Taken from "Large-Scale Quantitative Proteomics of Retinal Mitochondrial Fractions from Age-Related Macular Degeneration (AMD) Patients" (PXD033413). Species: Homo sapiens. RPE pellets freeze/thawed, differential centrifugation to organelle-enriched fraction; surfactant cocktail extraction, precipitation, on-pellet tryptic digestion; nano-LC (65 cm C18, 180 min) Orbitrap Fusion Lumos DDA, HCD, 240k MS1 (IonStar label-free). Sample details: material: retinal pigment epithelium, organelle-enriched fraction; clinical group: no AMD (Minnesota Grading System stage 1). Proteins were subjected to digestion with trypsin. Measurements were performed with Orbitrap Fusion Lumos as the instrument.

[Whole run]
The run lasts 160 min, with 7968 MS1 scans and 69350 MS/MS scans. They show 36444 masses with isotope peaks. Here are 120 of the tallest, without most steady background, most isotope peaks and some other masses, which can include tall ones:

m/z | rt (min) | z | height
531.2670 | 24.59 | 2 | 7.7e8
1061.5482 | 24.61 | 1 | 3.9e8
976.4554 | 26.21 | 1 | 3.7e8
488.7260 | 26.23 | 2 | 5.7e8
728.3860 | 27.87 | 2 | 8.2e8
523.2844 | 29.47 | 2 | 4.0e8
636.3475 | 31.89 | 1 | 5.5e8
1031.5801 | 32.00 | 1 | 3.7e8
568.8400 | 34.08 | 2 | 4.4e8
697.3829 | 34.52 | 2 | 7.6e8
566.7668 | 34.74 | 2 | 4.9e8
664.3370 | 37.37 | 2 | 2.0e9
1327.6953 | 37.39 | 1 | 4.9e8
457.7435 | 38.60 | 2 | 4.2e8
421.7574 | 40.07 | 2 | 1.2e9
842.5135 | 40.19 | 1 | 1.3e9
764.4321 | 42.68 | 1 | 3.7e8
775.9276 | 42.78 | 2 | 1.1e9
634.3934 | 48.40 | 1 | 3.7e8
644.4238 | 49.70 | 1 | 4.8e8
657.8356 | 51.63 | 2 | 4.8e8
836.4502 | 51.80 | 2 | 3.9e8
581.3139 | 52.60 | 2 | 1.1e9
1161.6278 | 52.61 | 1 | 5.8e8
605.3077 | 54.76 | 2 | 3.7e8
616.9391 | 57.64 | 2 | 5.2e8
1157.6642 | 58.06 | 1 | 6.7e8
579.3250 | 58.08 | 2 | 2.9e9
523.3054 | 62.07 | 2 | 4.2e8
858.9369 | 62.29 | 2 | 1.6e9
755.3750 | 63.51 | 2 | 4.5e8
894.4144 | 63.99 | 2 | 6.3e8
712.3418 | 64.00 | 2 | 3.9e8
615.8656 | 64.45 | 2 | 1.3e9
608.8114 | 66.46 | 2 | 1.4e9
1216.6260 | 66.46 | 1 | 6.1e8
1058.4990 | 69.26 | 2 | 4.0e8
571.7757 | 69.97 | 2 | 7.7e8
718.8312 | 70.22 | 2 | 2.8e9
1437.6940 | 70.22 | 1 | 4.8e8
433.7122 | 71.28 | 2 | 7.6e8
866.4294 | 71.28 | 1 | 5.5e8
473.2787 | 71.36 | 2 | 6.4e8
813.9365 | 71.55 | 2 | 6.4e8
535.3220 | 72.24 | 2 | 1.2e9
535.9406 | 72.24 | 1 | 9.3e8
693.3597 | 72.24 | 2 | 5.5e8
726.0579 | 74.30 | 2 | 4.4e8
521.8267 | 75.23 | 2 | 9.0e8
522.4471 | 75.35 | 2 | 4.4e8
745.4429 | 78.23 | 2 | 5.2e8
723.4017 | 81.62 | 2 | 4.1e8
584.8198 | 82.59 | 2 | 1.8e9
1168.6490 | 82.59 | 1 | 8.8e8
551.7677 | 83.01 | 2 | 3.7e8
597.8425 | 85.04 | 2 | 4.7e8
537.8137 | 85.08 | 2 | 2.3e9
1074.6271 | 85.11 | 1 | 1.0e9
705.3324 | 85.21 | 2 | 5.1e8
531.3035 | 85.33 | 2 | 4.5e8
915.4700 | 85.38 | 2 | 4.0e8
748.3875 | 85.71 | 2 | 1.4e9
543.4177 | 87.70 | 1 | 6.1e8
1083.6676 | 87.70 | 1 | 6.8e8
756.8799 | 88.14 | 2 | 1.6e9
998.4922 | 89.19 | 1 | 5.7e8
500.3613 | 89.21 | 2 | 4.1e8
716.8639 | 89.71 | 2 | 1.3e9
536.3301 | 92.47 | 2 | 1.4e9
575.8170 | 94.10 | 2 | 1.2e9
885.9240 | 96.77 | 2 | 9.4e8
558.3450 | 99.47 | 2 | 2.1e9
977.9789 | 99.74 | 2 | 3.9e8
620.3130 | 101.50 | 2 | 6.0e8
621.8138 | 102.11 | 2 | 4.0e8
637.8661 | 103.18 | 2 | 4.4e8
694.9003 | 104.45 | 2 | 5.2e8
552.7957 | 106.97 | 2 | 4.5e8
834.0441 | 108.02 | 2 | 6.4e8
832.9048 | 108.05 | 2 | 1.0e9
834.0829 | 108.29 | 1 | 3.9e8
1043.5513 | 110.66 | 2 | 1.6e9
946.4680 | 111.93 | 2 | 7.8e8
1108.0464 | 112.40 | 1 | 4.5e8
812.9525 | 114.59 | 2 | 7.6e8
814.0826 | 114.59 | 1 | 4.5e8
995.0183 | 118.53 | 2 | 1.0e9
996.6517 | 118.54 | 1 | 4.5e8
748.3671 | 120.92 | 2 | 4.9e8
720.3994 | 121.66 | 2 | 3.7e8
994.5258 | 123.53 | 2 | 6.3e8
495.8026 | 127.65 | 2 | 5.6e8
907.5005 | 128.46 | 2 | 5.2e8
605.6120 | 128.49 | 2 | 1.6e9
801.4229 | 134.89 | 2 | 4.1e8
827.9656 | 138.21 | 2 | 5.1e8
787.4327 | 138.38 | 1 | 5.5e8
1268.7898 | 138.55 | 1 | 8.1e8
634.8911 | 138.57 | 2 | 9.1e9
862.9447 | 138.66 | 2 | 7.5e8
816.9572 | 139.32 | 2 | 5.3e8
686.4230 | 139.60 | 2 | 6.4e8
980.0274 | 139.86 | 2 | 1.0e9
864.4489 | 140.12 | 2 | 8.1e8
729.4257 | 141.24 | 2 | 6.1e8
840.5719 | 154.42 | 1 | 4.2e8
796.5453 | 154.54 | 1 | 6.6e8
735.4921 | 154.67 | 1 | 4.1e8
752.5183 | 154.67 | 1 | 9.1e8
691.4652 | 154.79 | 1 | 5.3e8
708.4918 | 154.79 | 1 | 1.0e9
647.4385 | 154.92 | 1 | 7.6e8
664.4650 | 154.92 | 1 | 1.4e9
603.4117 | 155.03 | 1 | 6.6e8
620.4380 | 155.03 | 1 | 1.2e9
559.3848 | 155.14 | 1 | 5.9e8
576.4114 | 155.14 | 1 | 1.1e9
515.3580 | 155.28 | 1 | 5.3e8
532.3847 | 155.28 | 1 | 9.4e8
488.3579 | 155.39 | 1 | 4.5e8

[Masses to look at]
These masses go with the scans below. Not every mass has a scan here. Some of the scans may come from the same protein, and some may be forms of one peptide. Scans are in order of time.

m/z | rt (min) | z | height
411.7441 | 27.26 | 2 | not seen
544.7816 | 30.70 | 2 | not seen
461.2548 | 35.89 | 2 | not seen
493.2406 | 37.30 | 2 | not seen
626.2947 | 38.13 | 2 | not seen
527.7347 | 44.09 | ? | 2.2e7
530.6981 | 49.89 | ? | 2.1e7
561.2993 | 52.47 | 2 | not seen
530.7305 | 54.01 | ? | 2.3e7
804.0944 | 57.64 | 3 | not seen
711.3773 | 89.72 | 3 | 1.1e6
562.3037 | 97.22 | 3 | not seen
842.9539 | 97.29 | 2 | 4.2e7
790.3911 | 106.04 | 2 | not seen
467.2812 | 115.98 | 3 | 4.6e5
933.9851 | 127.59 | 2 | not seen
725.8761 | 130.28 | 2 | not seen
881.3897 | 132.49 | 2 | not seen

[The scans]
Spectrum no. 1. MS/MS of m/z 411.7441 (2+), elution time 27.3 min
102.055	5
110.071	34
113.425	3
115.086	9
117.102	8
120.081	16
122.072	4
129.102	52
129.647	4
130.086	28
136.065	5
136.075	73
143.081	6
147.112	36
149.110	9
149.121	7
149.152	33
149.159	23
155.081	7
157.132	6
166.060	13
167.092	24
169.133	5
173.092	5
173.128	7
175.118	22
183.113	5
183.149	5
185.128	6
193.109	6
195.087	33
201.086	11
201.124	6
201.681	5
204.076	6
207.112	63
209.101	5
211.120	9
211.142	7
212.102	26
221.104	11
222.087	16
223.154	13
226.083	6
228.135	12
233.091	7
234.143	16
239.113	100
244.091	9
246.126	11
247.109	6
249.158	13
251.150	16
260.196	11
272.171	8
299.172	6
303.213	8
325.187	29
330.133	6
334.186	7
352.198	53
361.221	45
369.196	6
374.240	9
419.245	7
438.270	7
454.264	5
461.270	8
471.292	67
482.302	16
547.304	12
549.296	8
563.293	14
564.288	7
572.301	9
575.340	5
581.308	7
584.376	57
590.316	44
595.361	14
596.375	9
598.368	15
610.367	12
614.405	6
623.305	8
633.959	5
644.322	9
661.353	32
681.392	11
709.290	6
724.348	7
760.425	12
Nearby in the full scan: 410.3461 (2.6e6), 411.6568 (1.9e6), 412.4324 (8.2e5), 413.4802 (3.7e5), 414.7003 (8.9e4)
Peaks accounted for:
mz,ion
147.112,y1 +K
260.196,y2 +I
374.240,y3 +N
471.292,y4 +P
584.376,y5 +L
361.221,y6++ +H
239.113,b2 +TH
352.198,b3 +L
563.293,b5 +PN
129.102,y1-H2O
130.086,y1-NH3
454.264,y4-NH3
221.104,b2-H2O
334.186,b3-H2O
211.120,a2
325.187,internal LPN
438.270,internal LPNI
110.071,imm. H
Peptide: THLPNIK, confident, 99%
From: F-box/LRR-repeat protein 20 (FBXL20, Q96IG2)

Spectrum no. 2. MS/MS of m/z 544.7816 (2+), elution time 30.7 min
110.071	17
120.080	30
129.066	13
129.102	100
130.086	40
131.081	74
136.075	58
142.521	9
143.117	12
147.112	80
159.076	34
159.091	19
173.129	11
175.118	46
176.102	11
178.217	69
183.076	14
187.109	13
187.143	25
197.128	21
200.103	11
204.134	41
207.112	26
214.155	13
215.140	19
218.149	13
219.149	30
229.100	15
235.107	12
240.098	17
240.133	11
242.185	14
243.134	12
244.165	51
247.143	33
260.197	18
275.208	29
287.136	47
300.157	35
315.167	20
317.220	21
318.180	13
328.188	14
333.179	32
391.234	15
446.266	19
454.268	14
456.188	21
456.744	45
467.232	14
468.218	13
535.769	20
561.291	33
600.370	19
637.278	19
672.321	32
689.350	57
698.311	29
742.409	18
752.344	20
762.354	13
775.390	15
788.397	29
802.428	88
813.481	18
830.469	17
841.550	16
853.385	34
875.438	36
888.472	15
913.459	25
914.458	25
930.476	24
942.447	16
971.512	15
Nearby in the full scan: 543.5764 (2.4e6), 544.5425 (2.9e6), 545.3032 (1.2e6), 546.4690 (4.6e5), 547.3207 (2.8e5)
Peaks accounted for:
mz,ion
147.112,y1 +K
204.134,y2 +G
333.179,y3 +E
446.266,y4 +I
561.291,y5 +D
689.350,y6 +Q
802.428,y7 +L
930.476,y8 +Q
159.076,b2 +SA
287.136,b3 +Q
942.447,b9
129.102,y1-H2O
130.086,y1-NH3
187.109,y2-NH3
315.167,y3-H2O
672.321,y6-NH3
913.459,y8-NH3
456.744,y8-H2O++
131.081,a2
914.458,a9
535.769,precursor-H2O++
300.157,internal IEG
Peptide: SAQLQDIEGK, confident, 99%
From: Cytochrome P450 20A1 (CYP20A1, Q6UW02)

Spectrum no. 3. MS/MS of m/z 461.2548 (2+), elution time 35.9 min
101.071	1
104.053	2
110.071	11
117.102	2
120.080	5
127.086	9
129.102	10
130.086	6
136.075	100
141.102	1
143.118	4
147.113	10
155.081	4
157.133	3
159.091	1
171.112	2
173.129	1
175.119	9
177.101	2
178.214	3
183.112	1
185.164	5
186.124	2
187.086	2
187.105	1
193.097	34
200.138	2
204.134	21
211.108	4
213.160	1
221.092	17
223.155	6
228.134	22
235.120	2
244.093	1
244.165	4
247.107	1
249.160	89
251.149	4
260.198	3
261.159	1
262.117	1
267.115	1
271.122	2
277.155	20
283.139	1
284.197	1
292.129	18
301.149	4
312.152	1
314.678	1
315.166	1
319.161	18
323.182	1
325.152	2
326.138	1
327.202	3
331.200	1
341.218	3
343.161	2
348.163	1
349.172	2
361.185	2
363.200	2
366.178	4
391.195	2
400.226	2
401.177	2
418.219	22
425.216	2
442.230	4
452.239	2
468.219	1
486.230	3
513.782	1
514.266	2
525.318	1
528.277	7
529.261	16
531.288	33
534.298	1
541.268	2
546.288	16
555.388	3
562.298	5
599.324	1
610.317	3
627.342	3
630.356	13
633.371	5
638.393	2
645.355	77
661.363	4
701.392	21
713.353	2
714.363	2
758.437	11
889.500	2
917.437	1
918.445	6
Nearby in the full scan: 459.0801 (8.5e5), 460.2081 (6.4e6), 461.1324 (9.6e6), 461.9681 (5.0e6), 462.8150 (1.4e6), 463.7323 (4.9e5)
Peaks accounted for:
mz,ion
147.113,y1 +K
204.134,y2 +G
319.161,y3 +D
546.288,y5 +QV
645.355,y6 +V
323.182,y6++
758.437,y7 +I
277.155,b2 +YI
129.102,y1-H2O
130.086,y1-NH3
186.124,y2-H2O
187.105,y2-NH3
301.149,y3-H2O
528.277,y5-H2O
529.261,y5-NH3
627.342,y6-H2O
249.160,a2
185.164,internal IV-CO
200.138,internal VQ-CO
213.160,internal IV
228.134,internal VQ
327.202,internal VQV
341.218,internal IVQ
343.161,internal QVD
442.230,internal VQVD
101.071,imm. Q
136.075,imm. Y
Peptide: YIVQVDGK, confident, 99%
From: Mitochondrial carrier homolog 1 (MTCH1, Q9NZJ7)

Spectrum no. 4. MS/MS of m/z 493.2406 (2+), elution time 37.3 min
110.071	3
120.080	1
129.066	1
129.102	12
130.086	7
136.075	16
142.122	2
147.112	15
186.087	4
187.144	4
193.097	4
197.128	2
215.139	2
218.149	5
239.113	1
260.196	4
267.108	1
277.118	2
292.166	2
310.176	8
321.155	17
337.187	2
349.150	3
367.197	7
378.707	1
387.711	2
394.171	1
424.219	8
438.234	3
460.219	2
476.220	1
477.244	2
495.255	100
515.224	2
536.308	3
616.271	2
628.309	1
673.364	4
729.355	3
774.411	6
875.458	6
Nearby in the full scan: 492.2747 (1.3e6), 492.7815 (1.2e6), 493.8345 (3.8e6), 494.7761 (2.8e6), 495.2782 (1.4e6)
Peaks accounted for:
mz,ion
147.112,y1 +K
394.171,y3 +SC(cam)
424.219,b5
495.255,b6 +A
129.102,y1-H2O
130.086,y1-NH3
321.155,y6-H2O++
477.244,b6-H2O
129.066,internal GA
337.187,internal APPA
Peptide: TGAPPAPSC(cam)K, doubtful, 30% / TFPASGGGYK as its M+1 isotope, doubtful, 15% / something else, tentative, 55%
From: RNA exonuclease 1 homolog (REXO1, Q8N1G1), if the peptide is right

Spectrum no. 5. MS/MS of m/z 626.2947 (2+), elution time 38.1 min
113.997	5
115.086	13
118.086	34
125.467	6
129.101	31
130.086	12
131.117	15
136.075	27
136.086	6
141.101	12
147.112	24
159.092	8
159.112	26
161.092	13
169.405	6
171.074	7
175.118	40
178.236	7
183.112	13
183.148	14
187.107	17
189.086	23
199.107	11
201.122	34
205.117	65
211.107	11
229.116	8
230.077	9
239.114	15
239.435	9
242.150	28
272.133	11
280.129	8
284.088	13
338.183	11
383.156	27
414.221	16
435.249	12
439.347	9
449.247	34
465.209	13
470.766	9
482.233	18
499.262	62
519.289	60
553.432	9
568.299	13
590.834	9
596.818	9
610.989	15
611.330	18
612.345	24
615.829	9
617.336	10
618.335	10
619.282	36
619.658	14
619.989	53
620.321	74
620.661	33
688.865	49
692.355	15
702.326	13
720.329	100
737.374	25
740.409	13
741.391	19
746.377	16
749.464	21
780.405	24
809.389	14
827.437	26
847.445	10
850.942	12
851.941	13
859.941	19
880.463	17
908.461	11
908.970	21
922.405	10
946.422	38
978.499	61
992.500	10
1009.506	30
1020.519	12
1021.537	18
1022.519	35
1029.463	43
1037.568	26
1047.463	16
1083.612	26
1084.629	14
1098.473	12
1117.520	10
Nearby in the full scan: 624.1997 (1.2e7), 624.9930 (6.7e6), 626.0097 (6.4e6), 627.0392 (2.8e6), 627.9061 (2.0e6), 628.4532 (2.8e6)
Peaks accounted for:
mz,ion
118.086,y1 +V
205.117,y2 +S
284.088,b3 +N(-nh3)GE
383.156,b4 +V
619.282,b6 +VH
720.329,b7 +T
946.422,b9 +PE
1047.463,b10 +T
187.107,y2-H2O
702.326,b7-H2O
465.209,b9-NH3++
1029.463,b10-H2O
338.183,internal VHT
Peptide: N(-nh3)GEVVHTPETSV, leaning, 70% / something else, doubtful, 30%
From: Monocarboxylate transporter 4 (SLC16A3, O15427), if the peptide is right

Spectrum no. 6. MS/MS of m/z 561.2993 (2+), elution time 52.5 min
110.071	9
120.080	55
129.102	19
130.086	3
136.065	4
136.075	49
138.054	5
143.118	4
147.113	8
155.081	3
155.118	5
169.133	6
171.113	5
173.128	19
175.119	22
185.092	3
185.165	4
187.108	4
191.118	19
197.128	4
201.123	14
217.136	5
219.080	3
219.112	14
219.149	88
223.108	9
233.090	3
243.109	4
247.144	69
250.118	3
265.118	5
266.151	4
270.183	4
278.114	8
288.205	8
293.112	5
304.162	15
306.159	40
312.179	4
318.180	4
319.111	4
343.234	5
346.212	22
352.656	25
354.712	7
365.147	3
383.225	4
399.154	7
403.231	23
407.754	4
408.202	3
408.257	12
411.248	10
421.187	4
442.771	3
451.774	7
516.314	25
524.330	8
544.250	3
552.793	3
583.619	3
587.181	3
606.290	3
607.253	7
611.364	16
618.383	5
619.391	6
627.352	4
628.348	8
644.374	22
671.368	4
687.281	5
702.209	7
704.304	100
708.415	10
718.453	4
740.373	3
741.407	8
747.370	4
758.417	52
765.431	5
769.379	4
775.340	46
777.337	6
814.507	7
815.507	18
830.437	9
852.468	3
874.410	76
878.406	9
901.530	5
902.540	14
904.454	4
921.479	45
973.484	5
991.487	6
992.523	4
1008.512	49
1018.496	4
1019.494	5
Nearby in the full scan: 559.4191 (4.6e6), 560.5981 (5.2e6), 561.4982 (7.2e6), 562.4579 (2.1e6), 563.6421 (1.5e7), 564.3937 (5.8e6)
Peaks accounted for:
mz,ion
175.119,y1 +R
304.162,y2 +E
403.231,y3 +V
516.314,y4 +L
644.374,y5 +Q
758.417,y6 +N
921.479,y7 +Y
1008.512,y8 +S
201.123,b2 +LS
606.290,b5 +YNQ
627.352,y5-NH3
904.454,y7-NH3
991.487,y8-NH3
173.128,a2
552.793,precursor-NH3++
365.147,internal SYN
136.075,imm. Y
Peptide: LSYNQLVER, confident, 99%
From: Ubiquitin carboxyl-terminal hydrolase MINDY-1 (MINDY1, Q8N5J2)
Probably co-isolated: FVVAPGEDMR (2+, m/z 560.78): b2 247.144, y2 306.159, b3 346.212, y3 421.187, y5 607.253, y6 704.304, y7 775.340, y8 874.410, y9 973.484

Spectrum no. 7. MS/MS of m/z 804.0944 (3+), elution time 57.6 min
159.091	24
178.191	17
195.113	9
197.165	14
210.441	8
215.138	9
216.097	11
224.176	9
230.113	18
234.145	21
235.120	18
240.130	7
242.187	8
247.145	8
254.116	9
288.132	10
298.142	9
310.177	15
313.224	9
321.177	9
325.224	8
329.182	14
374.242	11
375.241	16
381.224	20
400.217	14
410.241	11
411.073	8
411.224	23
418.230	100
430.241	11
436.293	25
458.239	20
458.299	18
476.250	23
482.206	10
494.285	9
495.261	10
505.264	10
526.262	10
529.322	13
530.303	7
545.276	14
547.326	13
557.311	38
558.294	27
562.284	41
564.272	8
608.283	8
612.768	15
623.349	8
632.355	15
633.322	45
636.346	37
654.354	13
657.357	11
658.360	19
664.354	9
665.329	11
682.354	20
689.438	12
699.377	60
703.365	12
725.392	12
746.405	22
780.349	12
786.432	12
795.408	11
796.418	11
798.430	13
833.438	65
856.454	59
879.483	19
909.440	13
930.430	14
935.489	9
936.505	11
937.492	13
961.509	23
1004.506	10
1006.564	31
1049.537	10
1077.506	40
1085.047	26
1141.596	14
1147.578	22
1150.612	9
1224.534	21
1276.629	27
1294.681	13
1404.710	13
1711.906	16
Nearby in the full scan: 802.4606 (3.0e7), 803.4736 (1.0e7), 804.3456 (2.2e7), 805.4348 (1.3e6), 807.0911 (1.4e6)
Peaks accounted for:
mz,ion
234.145,y2 +SK
321.177,y3 +S
418.230,y4 +P
505.264,y5 +S
562.284,y6 +G
633.322,y7 +A
746.405,y8 +L
833.438,y9 +S
961.509,y10 +Q
1147.578,y11 +W
1276.629,y12 +E
1404.710,y13 +K
1711.906,y16 +PPL
856.454,y16++
1049.537,y20++
1085.047,y21++ +A
1141.596,y22++ +L
242.187,b2 +KL
313.224,b3 +A
699.377,b7
1006.564,b10 +PPL
632.355,b12++ +KE
725.392,b13++ +W
400.217,y4-H2O
224.176,b2-H2O
682.354,b7-NH3
623.349,b12-H2O++
798.430,precursor-NH3+++
195.113,internal PP
216.097,internal SQ
329.182,internal QSL
436.293,internal PPLK
557.311,internal LKEW
159.091,imm. W
Peptide: KLASQGNPPLKEWQSLAGSPSSK, confident, 99%
From: Peroxisomal bifunctional enzyme (EHHADH, Q08426)

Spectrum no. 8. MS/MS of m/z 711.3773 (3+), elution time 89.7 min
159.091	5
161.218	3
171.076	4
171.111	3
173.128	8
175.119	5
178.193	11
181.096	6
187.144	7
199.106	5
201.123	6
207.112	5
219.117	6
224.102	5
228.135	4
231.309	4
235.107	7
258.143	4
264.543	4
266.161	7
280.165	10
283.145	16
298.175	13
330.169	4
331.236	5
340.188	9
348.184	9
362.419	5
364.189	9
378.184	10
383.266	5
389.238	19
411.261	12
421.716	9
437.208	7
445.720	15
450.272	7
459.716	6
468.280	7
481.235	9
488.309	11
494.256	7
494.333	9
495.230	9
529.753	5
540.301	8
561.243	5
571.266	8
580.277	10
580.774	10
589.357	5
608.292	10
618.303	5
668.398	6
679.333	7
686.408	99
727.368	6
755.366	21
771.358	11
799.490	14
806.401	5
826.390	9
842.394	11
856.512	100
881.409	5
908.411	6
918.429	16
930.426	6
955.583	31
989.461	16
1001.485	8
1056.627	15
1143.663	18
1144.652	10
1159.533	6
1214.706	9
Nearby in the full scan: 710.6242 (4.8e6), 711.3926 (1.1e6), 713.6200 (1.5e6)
Peaks accounted for:
mz,ion
389.238,y3 +LEK
488.309,y4 +V
589.357,y5 +T
686.408,y6 +P
799.490,y7 +L
856.512,y8 +G
955.583,y9 +V
1056.627,y10 +T
1143.663,y11 +S
1214.706,y12 +A
266.161,b2 +HK
608.292,b6
755.366,b7 +F
378.184,b7++
918.429,b8 +Y
459.716,b8++
989.461,b9 +A
495.230,b9++
258.143,y2-H2O
668.398,y6-H2O
529.753,b10-H2O++
1159.533,b11-H2O
580.277,b11-H2O++
727.368,a7
171.111,internal GL
173.128,internal TV-CO
181.096,internal PT-H2O
199.106,internal PT
201.123,internal TV
207.112,internal YA-CO
235.107,internal YA
280.165,internal PTV-H2O
298.175,internal PTV
411.261,internal LPTV
540.301,internal PTVLE
580.774,b11-H2O++ 13C
Peptide: HKGGPMFYASTVGLPTVLEK, confident, 99%
From: Peroxisomal bifunctional enzyme (EHHADH, Q08426)

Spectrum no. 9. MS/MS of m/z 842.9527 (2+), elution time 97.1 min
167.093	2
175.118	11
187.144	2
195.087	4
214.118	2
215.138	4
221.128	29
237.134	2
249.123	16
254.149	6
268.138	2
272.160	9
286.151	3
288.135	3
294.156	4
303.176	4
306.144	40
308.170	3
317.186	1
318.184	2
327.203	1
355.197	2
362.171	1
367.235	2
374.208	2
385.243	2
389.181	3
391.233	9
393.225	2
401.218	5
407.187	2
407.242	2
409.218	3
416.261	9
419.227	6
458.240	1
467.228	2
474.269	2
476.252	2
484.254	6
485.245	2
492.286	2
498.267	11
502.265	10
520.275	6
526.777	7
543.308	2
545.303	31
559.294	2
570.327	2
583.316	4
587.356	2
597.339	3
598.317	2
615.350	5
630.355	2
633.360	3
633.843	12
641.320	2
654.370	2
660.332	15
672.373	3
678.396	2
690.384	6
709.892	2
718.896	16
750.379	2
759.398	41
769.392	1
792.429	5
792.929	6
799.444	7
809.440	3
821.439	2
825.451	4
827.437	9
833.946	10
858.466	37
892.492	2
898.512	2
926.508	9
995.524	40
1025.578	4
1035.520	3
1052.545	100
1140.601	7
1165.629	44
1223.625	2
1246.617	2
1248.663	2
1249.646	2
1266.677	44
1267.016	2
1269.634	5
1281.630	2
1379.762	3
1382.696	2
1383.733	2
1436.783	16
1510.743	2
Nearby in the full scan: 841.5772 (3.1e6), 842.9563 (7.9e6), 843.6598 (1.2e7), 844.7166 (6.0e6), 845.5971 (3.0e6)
Peaks accounted for:
mz,ion
175.118,y1 +R
303.176,y2 +Q
416.261,y3 +I
545.303,y4 +E
660.332,y5 +D
759.398,y6 +V
858.466,y7 +V
995.524,y8 +H
498.267,y8++
1052.545,y9 +G
526.777,y9++
1165.629,y10 +L
583.316,y10++
1266.677,y11 +T
633.843,y11++
1379.762,y12 +L
1436.783,y13 +G
718.896,y13++
792.429,y14++ +F
249.123,b2 +TF
306.144,b3 +G
419.227,b4 +L
520.275,b5 +T
633.360,b6 +L
690.384,b7 +G
827.437,b8 +H
926.508,b9 +V
1025.578,b10 +V
1140.601,b11 +D
1269.634,b12 +E
286.151,y2-NH3
1035.520,y9-NH3
1248.663,y11-H2O
1249.646,y11-NH3
709.892,y13-H2O++
288.135,b3-H2O
401.218,b4-H2O
502.265,b5-H2O
615.350,b6-H2O
672.373,b7-H2O
221.128,a2
391.233,a4
799.444,a8
898.512,a9
833.946,precursor-H2O++
167.093,internal GH-CO
187.144,internal LT-CO
195.087,internal GH
215.138,internal LT
237.134,internal HV
254.149,internal GLT-H2O
272.160,internal GLT
294.156,internal GHV
308.170,internal LGH
385.243,internal GLTL
393.225,internal GHVV
407.242,internal LGHV
409.218,internal TLGH
792.929,y14++ 13C
Peptide: TFGLTLGHVVDEIQR, confident, 99%
From: Peroxisomal bifunctional enzyme (EHHADH, Q08426)

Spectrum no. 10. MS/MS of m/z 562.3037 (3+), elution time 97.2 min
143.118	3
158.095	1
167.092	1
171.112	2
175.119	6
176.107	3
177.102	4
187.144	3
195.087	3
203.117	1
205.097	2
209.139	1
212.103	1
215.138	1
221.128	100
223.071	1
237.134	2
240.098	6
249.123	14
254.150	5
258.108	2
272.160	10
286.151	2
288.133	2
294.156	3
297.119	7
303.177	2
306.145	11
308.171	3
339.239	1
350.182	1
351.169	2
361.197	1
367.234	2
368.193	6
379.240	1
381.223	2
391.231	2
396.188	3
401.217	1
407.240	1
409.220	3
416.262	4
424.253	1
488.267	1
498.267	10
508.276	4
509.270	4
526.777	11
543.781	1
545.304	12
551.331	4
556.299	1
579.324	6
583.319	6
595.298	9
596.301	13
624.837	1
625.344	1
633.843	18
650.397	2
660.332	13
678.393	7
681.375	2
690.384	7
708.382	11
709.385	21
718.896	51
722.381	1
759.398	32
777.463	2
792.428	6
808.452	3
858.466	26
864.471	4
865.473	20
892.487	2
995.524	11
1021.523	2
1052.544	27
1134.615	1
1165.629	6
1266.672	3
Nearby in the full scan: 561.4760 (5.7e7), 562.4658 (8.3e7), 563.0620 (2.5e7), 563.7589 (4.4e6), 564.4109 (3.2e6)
The same neutral mass as scan 9, at another charge and at about the same time. The peaks in common include that scan's y9, y9++, y10, y10++, y11, y11++, y13++ and y14++.
Peaks accounted for:
mz,ion
175.119,y1 +R
303.177,y2 +Q
416.262,y3 +I
545.304,y4 +E
660.332,y5 +D
759.398,y6 +V
858.466,y7 +V
995.524,y8 +H
498.267,y8++
1052.544,y9 +G
526.777,y9++
1165.629,y10 +L
583.319,y10++
1266.672,y11 +T
633.843,y11++
718.896,y13++ +GL
792.428,y14++ +F
249.123,b2 +TF
306.145,b3 +G
690.384,b7
158.095,y1-NH3
286.151,y2-NH3
624.837,y11-H2O++
681.375,y12-H2O++
288.133,b3-H2O
401.217,b4-H2O
221.128,a2
556.299,precursor-H2O+++
143.118,internal GL-CO
167.092,internal GH-CO
171.112,internal GL
177.102,internal FG-CO
187.144,internal LT-CO
195.087,internal GH
205.097,internal FG
209.139,internal HV-CO
215.138,internal LT
237.134,internal HV
254.150,internal GLT-H2O
272.160,internal GLT
294.156,internal GHV
308.171,internal LGH
407.240,internal LGHV
409.220,internal TLGH
625.344,y11-H2O++ 13C
Peptide: TFGLTLGHVVDEIQR, confident, 99%
From: Peroxisomal bifunctional enzyme (EHHADH, Q08426)

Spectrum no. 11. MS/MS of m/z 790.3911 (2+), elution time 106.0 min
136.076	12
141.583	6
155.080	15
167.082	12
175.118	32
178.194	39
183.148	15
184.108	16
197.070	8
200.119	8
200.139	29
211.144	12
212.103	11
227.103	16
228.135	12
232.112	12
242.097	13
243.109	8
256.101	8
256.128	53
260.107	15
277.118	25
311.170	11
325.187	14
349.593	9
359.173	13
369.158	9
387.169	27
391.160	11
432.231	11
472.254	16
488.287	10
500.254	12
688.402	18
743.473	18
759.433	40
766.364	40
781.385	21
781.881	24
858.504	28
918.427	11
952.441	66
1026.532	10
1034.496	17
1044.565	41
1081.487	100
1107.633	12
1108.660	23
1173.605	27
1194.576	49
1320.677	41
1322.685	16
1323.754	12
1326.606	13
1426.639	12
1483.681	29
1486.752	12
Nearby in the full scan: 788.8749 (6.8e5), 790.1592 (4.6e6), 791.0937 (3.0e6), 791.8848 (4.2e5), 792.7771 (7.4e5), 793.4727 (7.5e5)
Peaks accounted for:
mz,ion
175.118,y1 +R
488.287,y4 +EAL
688.402,y6 +SL
759.433,y7 +A
858.504,y8 +V
1044.565,y10 +GE
1173.605,y11 +E
1320.677,y12 +F
260.107,b2 +QM
242.097,b2-H2O
232.112,a2
781.385,precursor-H2O++
781.881,precursor-NH3++
Peptide: QMFEGEVASLEALR, confident, 99%
From: Fructosamine-3-kinase (FN3K, Q9H479)

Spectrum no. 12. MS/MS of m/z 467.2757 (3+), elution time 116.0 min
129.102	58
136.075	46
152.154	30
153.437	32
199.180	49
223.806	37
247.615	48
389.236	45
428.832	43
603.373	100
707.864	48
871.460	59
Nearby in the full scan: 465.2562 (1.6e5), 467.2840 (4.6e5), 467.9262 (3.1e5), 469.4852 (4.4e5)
Peaks accounted for:
mz,ion
389.236,y3 +IEK
129.102,y1-H2O
Peptide: KAKQDVIEVIEK, doubtful, 35% / something else, leaning, 65%
From: DNA-directed RNA polymerase II subunit RPB1 (POLR2A, P24928), if the peptide is right

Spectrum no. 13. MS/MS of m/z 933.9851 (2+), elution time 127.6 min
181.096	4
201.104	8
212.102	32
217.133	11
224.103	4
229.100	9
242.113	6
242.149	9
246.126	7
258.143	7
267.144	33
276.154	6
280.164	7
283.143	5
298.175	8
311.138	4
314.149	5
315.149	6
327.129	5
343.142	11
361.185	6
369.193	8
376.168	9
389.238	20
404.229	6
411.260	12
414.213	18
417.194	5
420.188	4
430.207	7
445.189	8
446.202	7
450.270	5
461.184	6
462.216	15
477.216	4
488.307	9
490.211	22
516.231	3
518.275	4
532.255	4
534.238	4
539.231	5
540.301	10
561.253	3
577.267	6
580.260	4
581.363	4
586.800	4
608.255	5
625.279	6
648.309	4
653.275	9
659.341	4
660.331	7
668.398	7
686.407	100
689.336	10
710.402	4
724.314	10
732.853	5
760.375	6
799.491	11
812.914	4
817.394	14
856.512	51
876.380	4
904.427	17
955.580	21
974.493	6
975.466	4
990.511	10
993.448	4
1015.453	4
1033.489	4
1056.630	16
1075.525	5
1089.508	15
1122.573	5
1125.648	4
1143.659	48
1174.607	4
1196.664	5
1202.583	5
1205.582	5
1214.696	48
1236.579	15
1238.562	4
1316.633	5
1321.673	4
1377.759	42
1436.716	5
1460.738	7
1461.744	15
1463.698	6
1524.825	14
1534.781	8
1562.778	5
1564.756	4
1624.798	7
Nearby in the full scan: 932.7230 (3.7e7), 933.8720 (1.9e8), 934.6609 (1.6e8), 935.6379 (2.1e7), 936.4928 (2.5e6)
Against scan 8, this peptide measures about 265.15 Da lighter. Shared peaks include that scan's y4, y6, y7, y8, y9, y10, y11 and y12. Shifted by that mass: scan 8's b6 to 343.142 (b4 here), b7 to 490.211 (b5 here), b8 to 653.275 (b6 here), b9 to 724.314 (b7 here).
Peaks accounted for:
mz,ion
276.154,y2 +EK
389.238,y3 +L
488.307,y4 +V
686.407,y6 +PT
799.491,y7 +L
856.512,y8 +G
955.580,y9 +V
1056.630,y10 +T
1143.659,y11 +S
1214.696,y12 +A
1377.759,y13 +Y
1524.825,y14 +F
212.102,b3 +GGP
343.142,b4 +M
490.211,b5 +F
653.275,b6 +Y
724.314,b7 +A
258.143,y2-H2O
668.398,y6-H2O
1125.648,y11-H2O
993.448,b10-H2O
315.149,a4
462.216,a5
625.279,a6
201.104,internal PM-CO
229.100,internal PM
280.164,internal PTV-H2O
283.143,internal FY-CO
298.175,internal PTV
311.138,internal FY
376.168,internal PMF
411.260,internal LPTV
539.231,internal PMFY
540.301,internal PTVLE
Peptide: GGPMFYASTVGLPTVLEK, confident, 99%
From: Peroxisomal bifunctional enzyme (EHHADH, Q08426)
Probably co-isolated: SGPFGQIFRPDNFVFGQSGAGNNWAK (3+, m/z 933.45): b3 242.113, y3 404.229, b5 446.202, y4 518.275, y6 689.336, y7 760.375, y8 817.394, y9 904.427, b9 990.511, y11 1089.508, y12 1236.579, b12 1316.633, b13 1463.698, b14 1562.778

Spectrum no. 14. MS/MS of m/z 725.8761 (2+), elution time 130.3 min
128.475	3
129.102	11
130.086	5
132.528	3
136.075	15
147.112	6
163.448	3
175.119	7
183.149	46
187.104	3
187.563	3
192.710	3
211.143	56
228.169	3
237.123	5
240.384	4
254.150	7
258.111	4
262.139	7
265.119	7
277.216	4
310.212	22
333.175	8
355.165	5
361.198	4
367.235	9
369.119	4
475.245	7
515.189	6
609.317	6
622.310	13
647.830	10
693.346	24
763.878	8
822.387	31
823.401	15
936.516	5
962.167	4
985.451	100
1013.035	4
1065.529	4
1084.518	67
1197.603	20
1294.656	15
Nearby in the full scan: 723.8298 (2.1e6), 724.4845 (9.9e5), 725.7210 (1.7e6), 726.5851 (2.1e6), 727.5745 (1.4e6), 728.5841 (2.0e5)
Peaks accounted for:
mz,ion
175.119,y1 +R
361.198,y2 +W
475.245,y3 +N
622.310,y4 +F
693.346,y5 +A
822.387,y6 +E
985.451,y7 +Y
1084.518,y8 +V
1197.603,y9 +L
1294.656,y10 +P
647.830,y10++
254.150,b3 +GVP
367.235,b4 +L
129.102,a2
183.149,internal PL-CO
211.143,internal PL
310.212,internal VPL
136.075,imm. Y
Peptide: GVPLVYEAFNWR, confident, 99%
From: Phosphoenolpyruvate carboxykinase [GTP], mitochondrial (PCK2, Q16822)

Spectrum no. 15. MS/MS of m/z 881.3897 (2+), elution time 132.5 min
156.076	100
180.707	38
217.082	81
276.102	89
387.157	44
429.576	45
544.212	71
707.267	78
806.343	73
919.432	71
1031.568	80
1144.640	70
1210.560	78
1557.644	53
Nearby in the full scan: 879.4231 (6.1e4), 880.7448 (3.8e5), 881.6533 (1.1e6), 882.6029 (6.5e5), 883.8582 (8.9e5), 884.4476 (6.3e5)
Peaks accounted for:
mz,ion
156.076,y1 +H
544.212,y4 +SDW
707.267,y5 +Y
806.343,y6 +V
919.432,y7 +L
1210.560,y10 +SGF
217.082,b2 +TD
387.157,b4-H2O
Peptide: TDSTFSGFLVYSDWH, confident, 99%
From: Complement C1q tumor necrosis factor-related protein 5 (C1QTNF5, Q9BXJ0)

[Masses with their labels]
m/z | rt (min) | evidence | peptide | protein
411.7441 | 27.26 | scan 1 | THLPNIK | FBXL20
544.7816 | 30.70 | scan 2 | SAQLQDIEGK | CYP20A1
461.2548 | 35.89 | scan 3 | YIVQVDGK | MTCH1
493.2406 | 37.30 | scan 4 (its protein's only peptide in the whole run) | TGAPPAPSC(cam)K (only a guess) | REXO1, if the peptide is right (rests on one peptide)
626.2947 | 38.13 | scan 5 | N(-nh3)GEVVHTPETSV (uncertain) | SLC16A3, if the peptide is right
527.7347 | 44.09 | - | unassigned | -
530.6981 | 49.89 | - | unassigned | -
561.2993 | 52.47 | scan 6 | LSYNQLVER | MINDY1
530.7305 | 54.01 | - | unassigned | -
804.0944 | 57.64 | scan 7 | KLASQGNPPLKEWQSLAGSPSSK | EHHADH
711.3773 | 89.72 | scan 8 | HKGGPMFYASTVGLPTVLEK | EHHADH
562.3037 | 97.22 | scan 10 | TFGLTLGHVVDEIQR | EHHADH
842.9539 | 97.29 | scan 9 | TFGLTLGHVVDEIQR | EHHADH
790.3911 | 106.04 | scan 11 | QMFEGEVASLEALR | FN3K
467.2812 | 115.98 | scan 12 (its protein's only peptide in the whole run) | KAKQDVIEVIEK (only a guess) | POLR2A, if the peptide is right (rests on one peptide)
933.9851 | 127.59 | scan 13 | GGPMFYASTVGLPTVLEK | EHHADH
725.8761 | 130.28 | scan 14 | GVPLVYEAFNWR | PCK2
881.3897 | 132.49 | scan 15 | TDSTFSGFLVYSDWH | C1QTNF5

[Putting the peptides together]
- Scans 7, 8, 9, 10 and 13: 4 peptides of Peroxisomal bifunctional enzyme (EHHADH, Q08426). These scans cover residues 71-85, 659-678 and 700-722 of its 723 residues.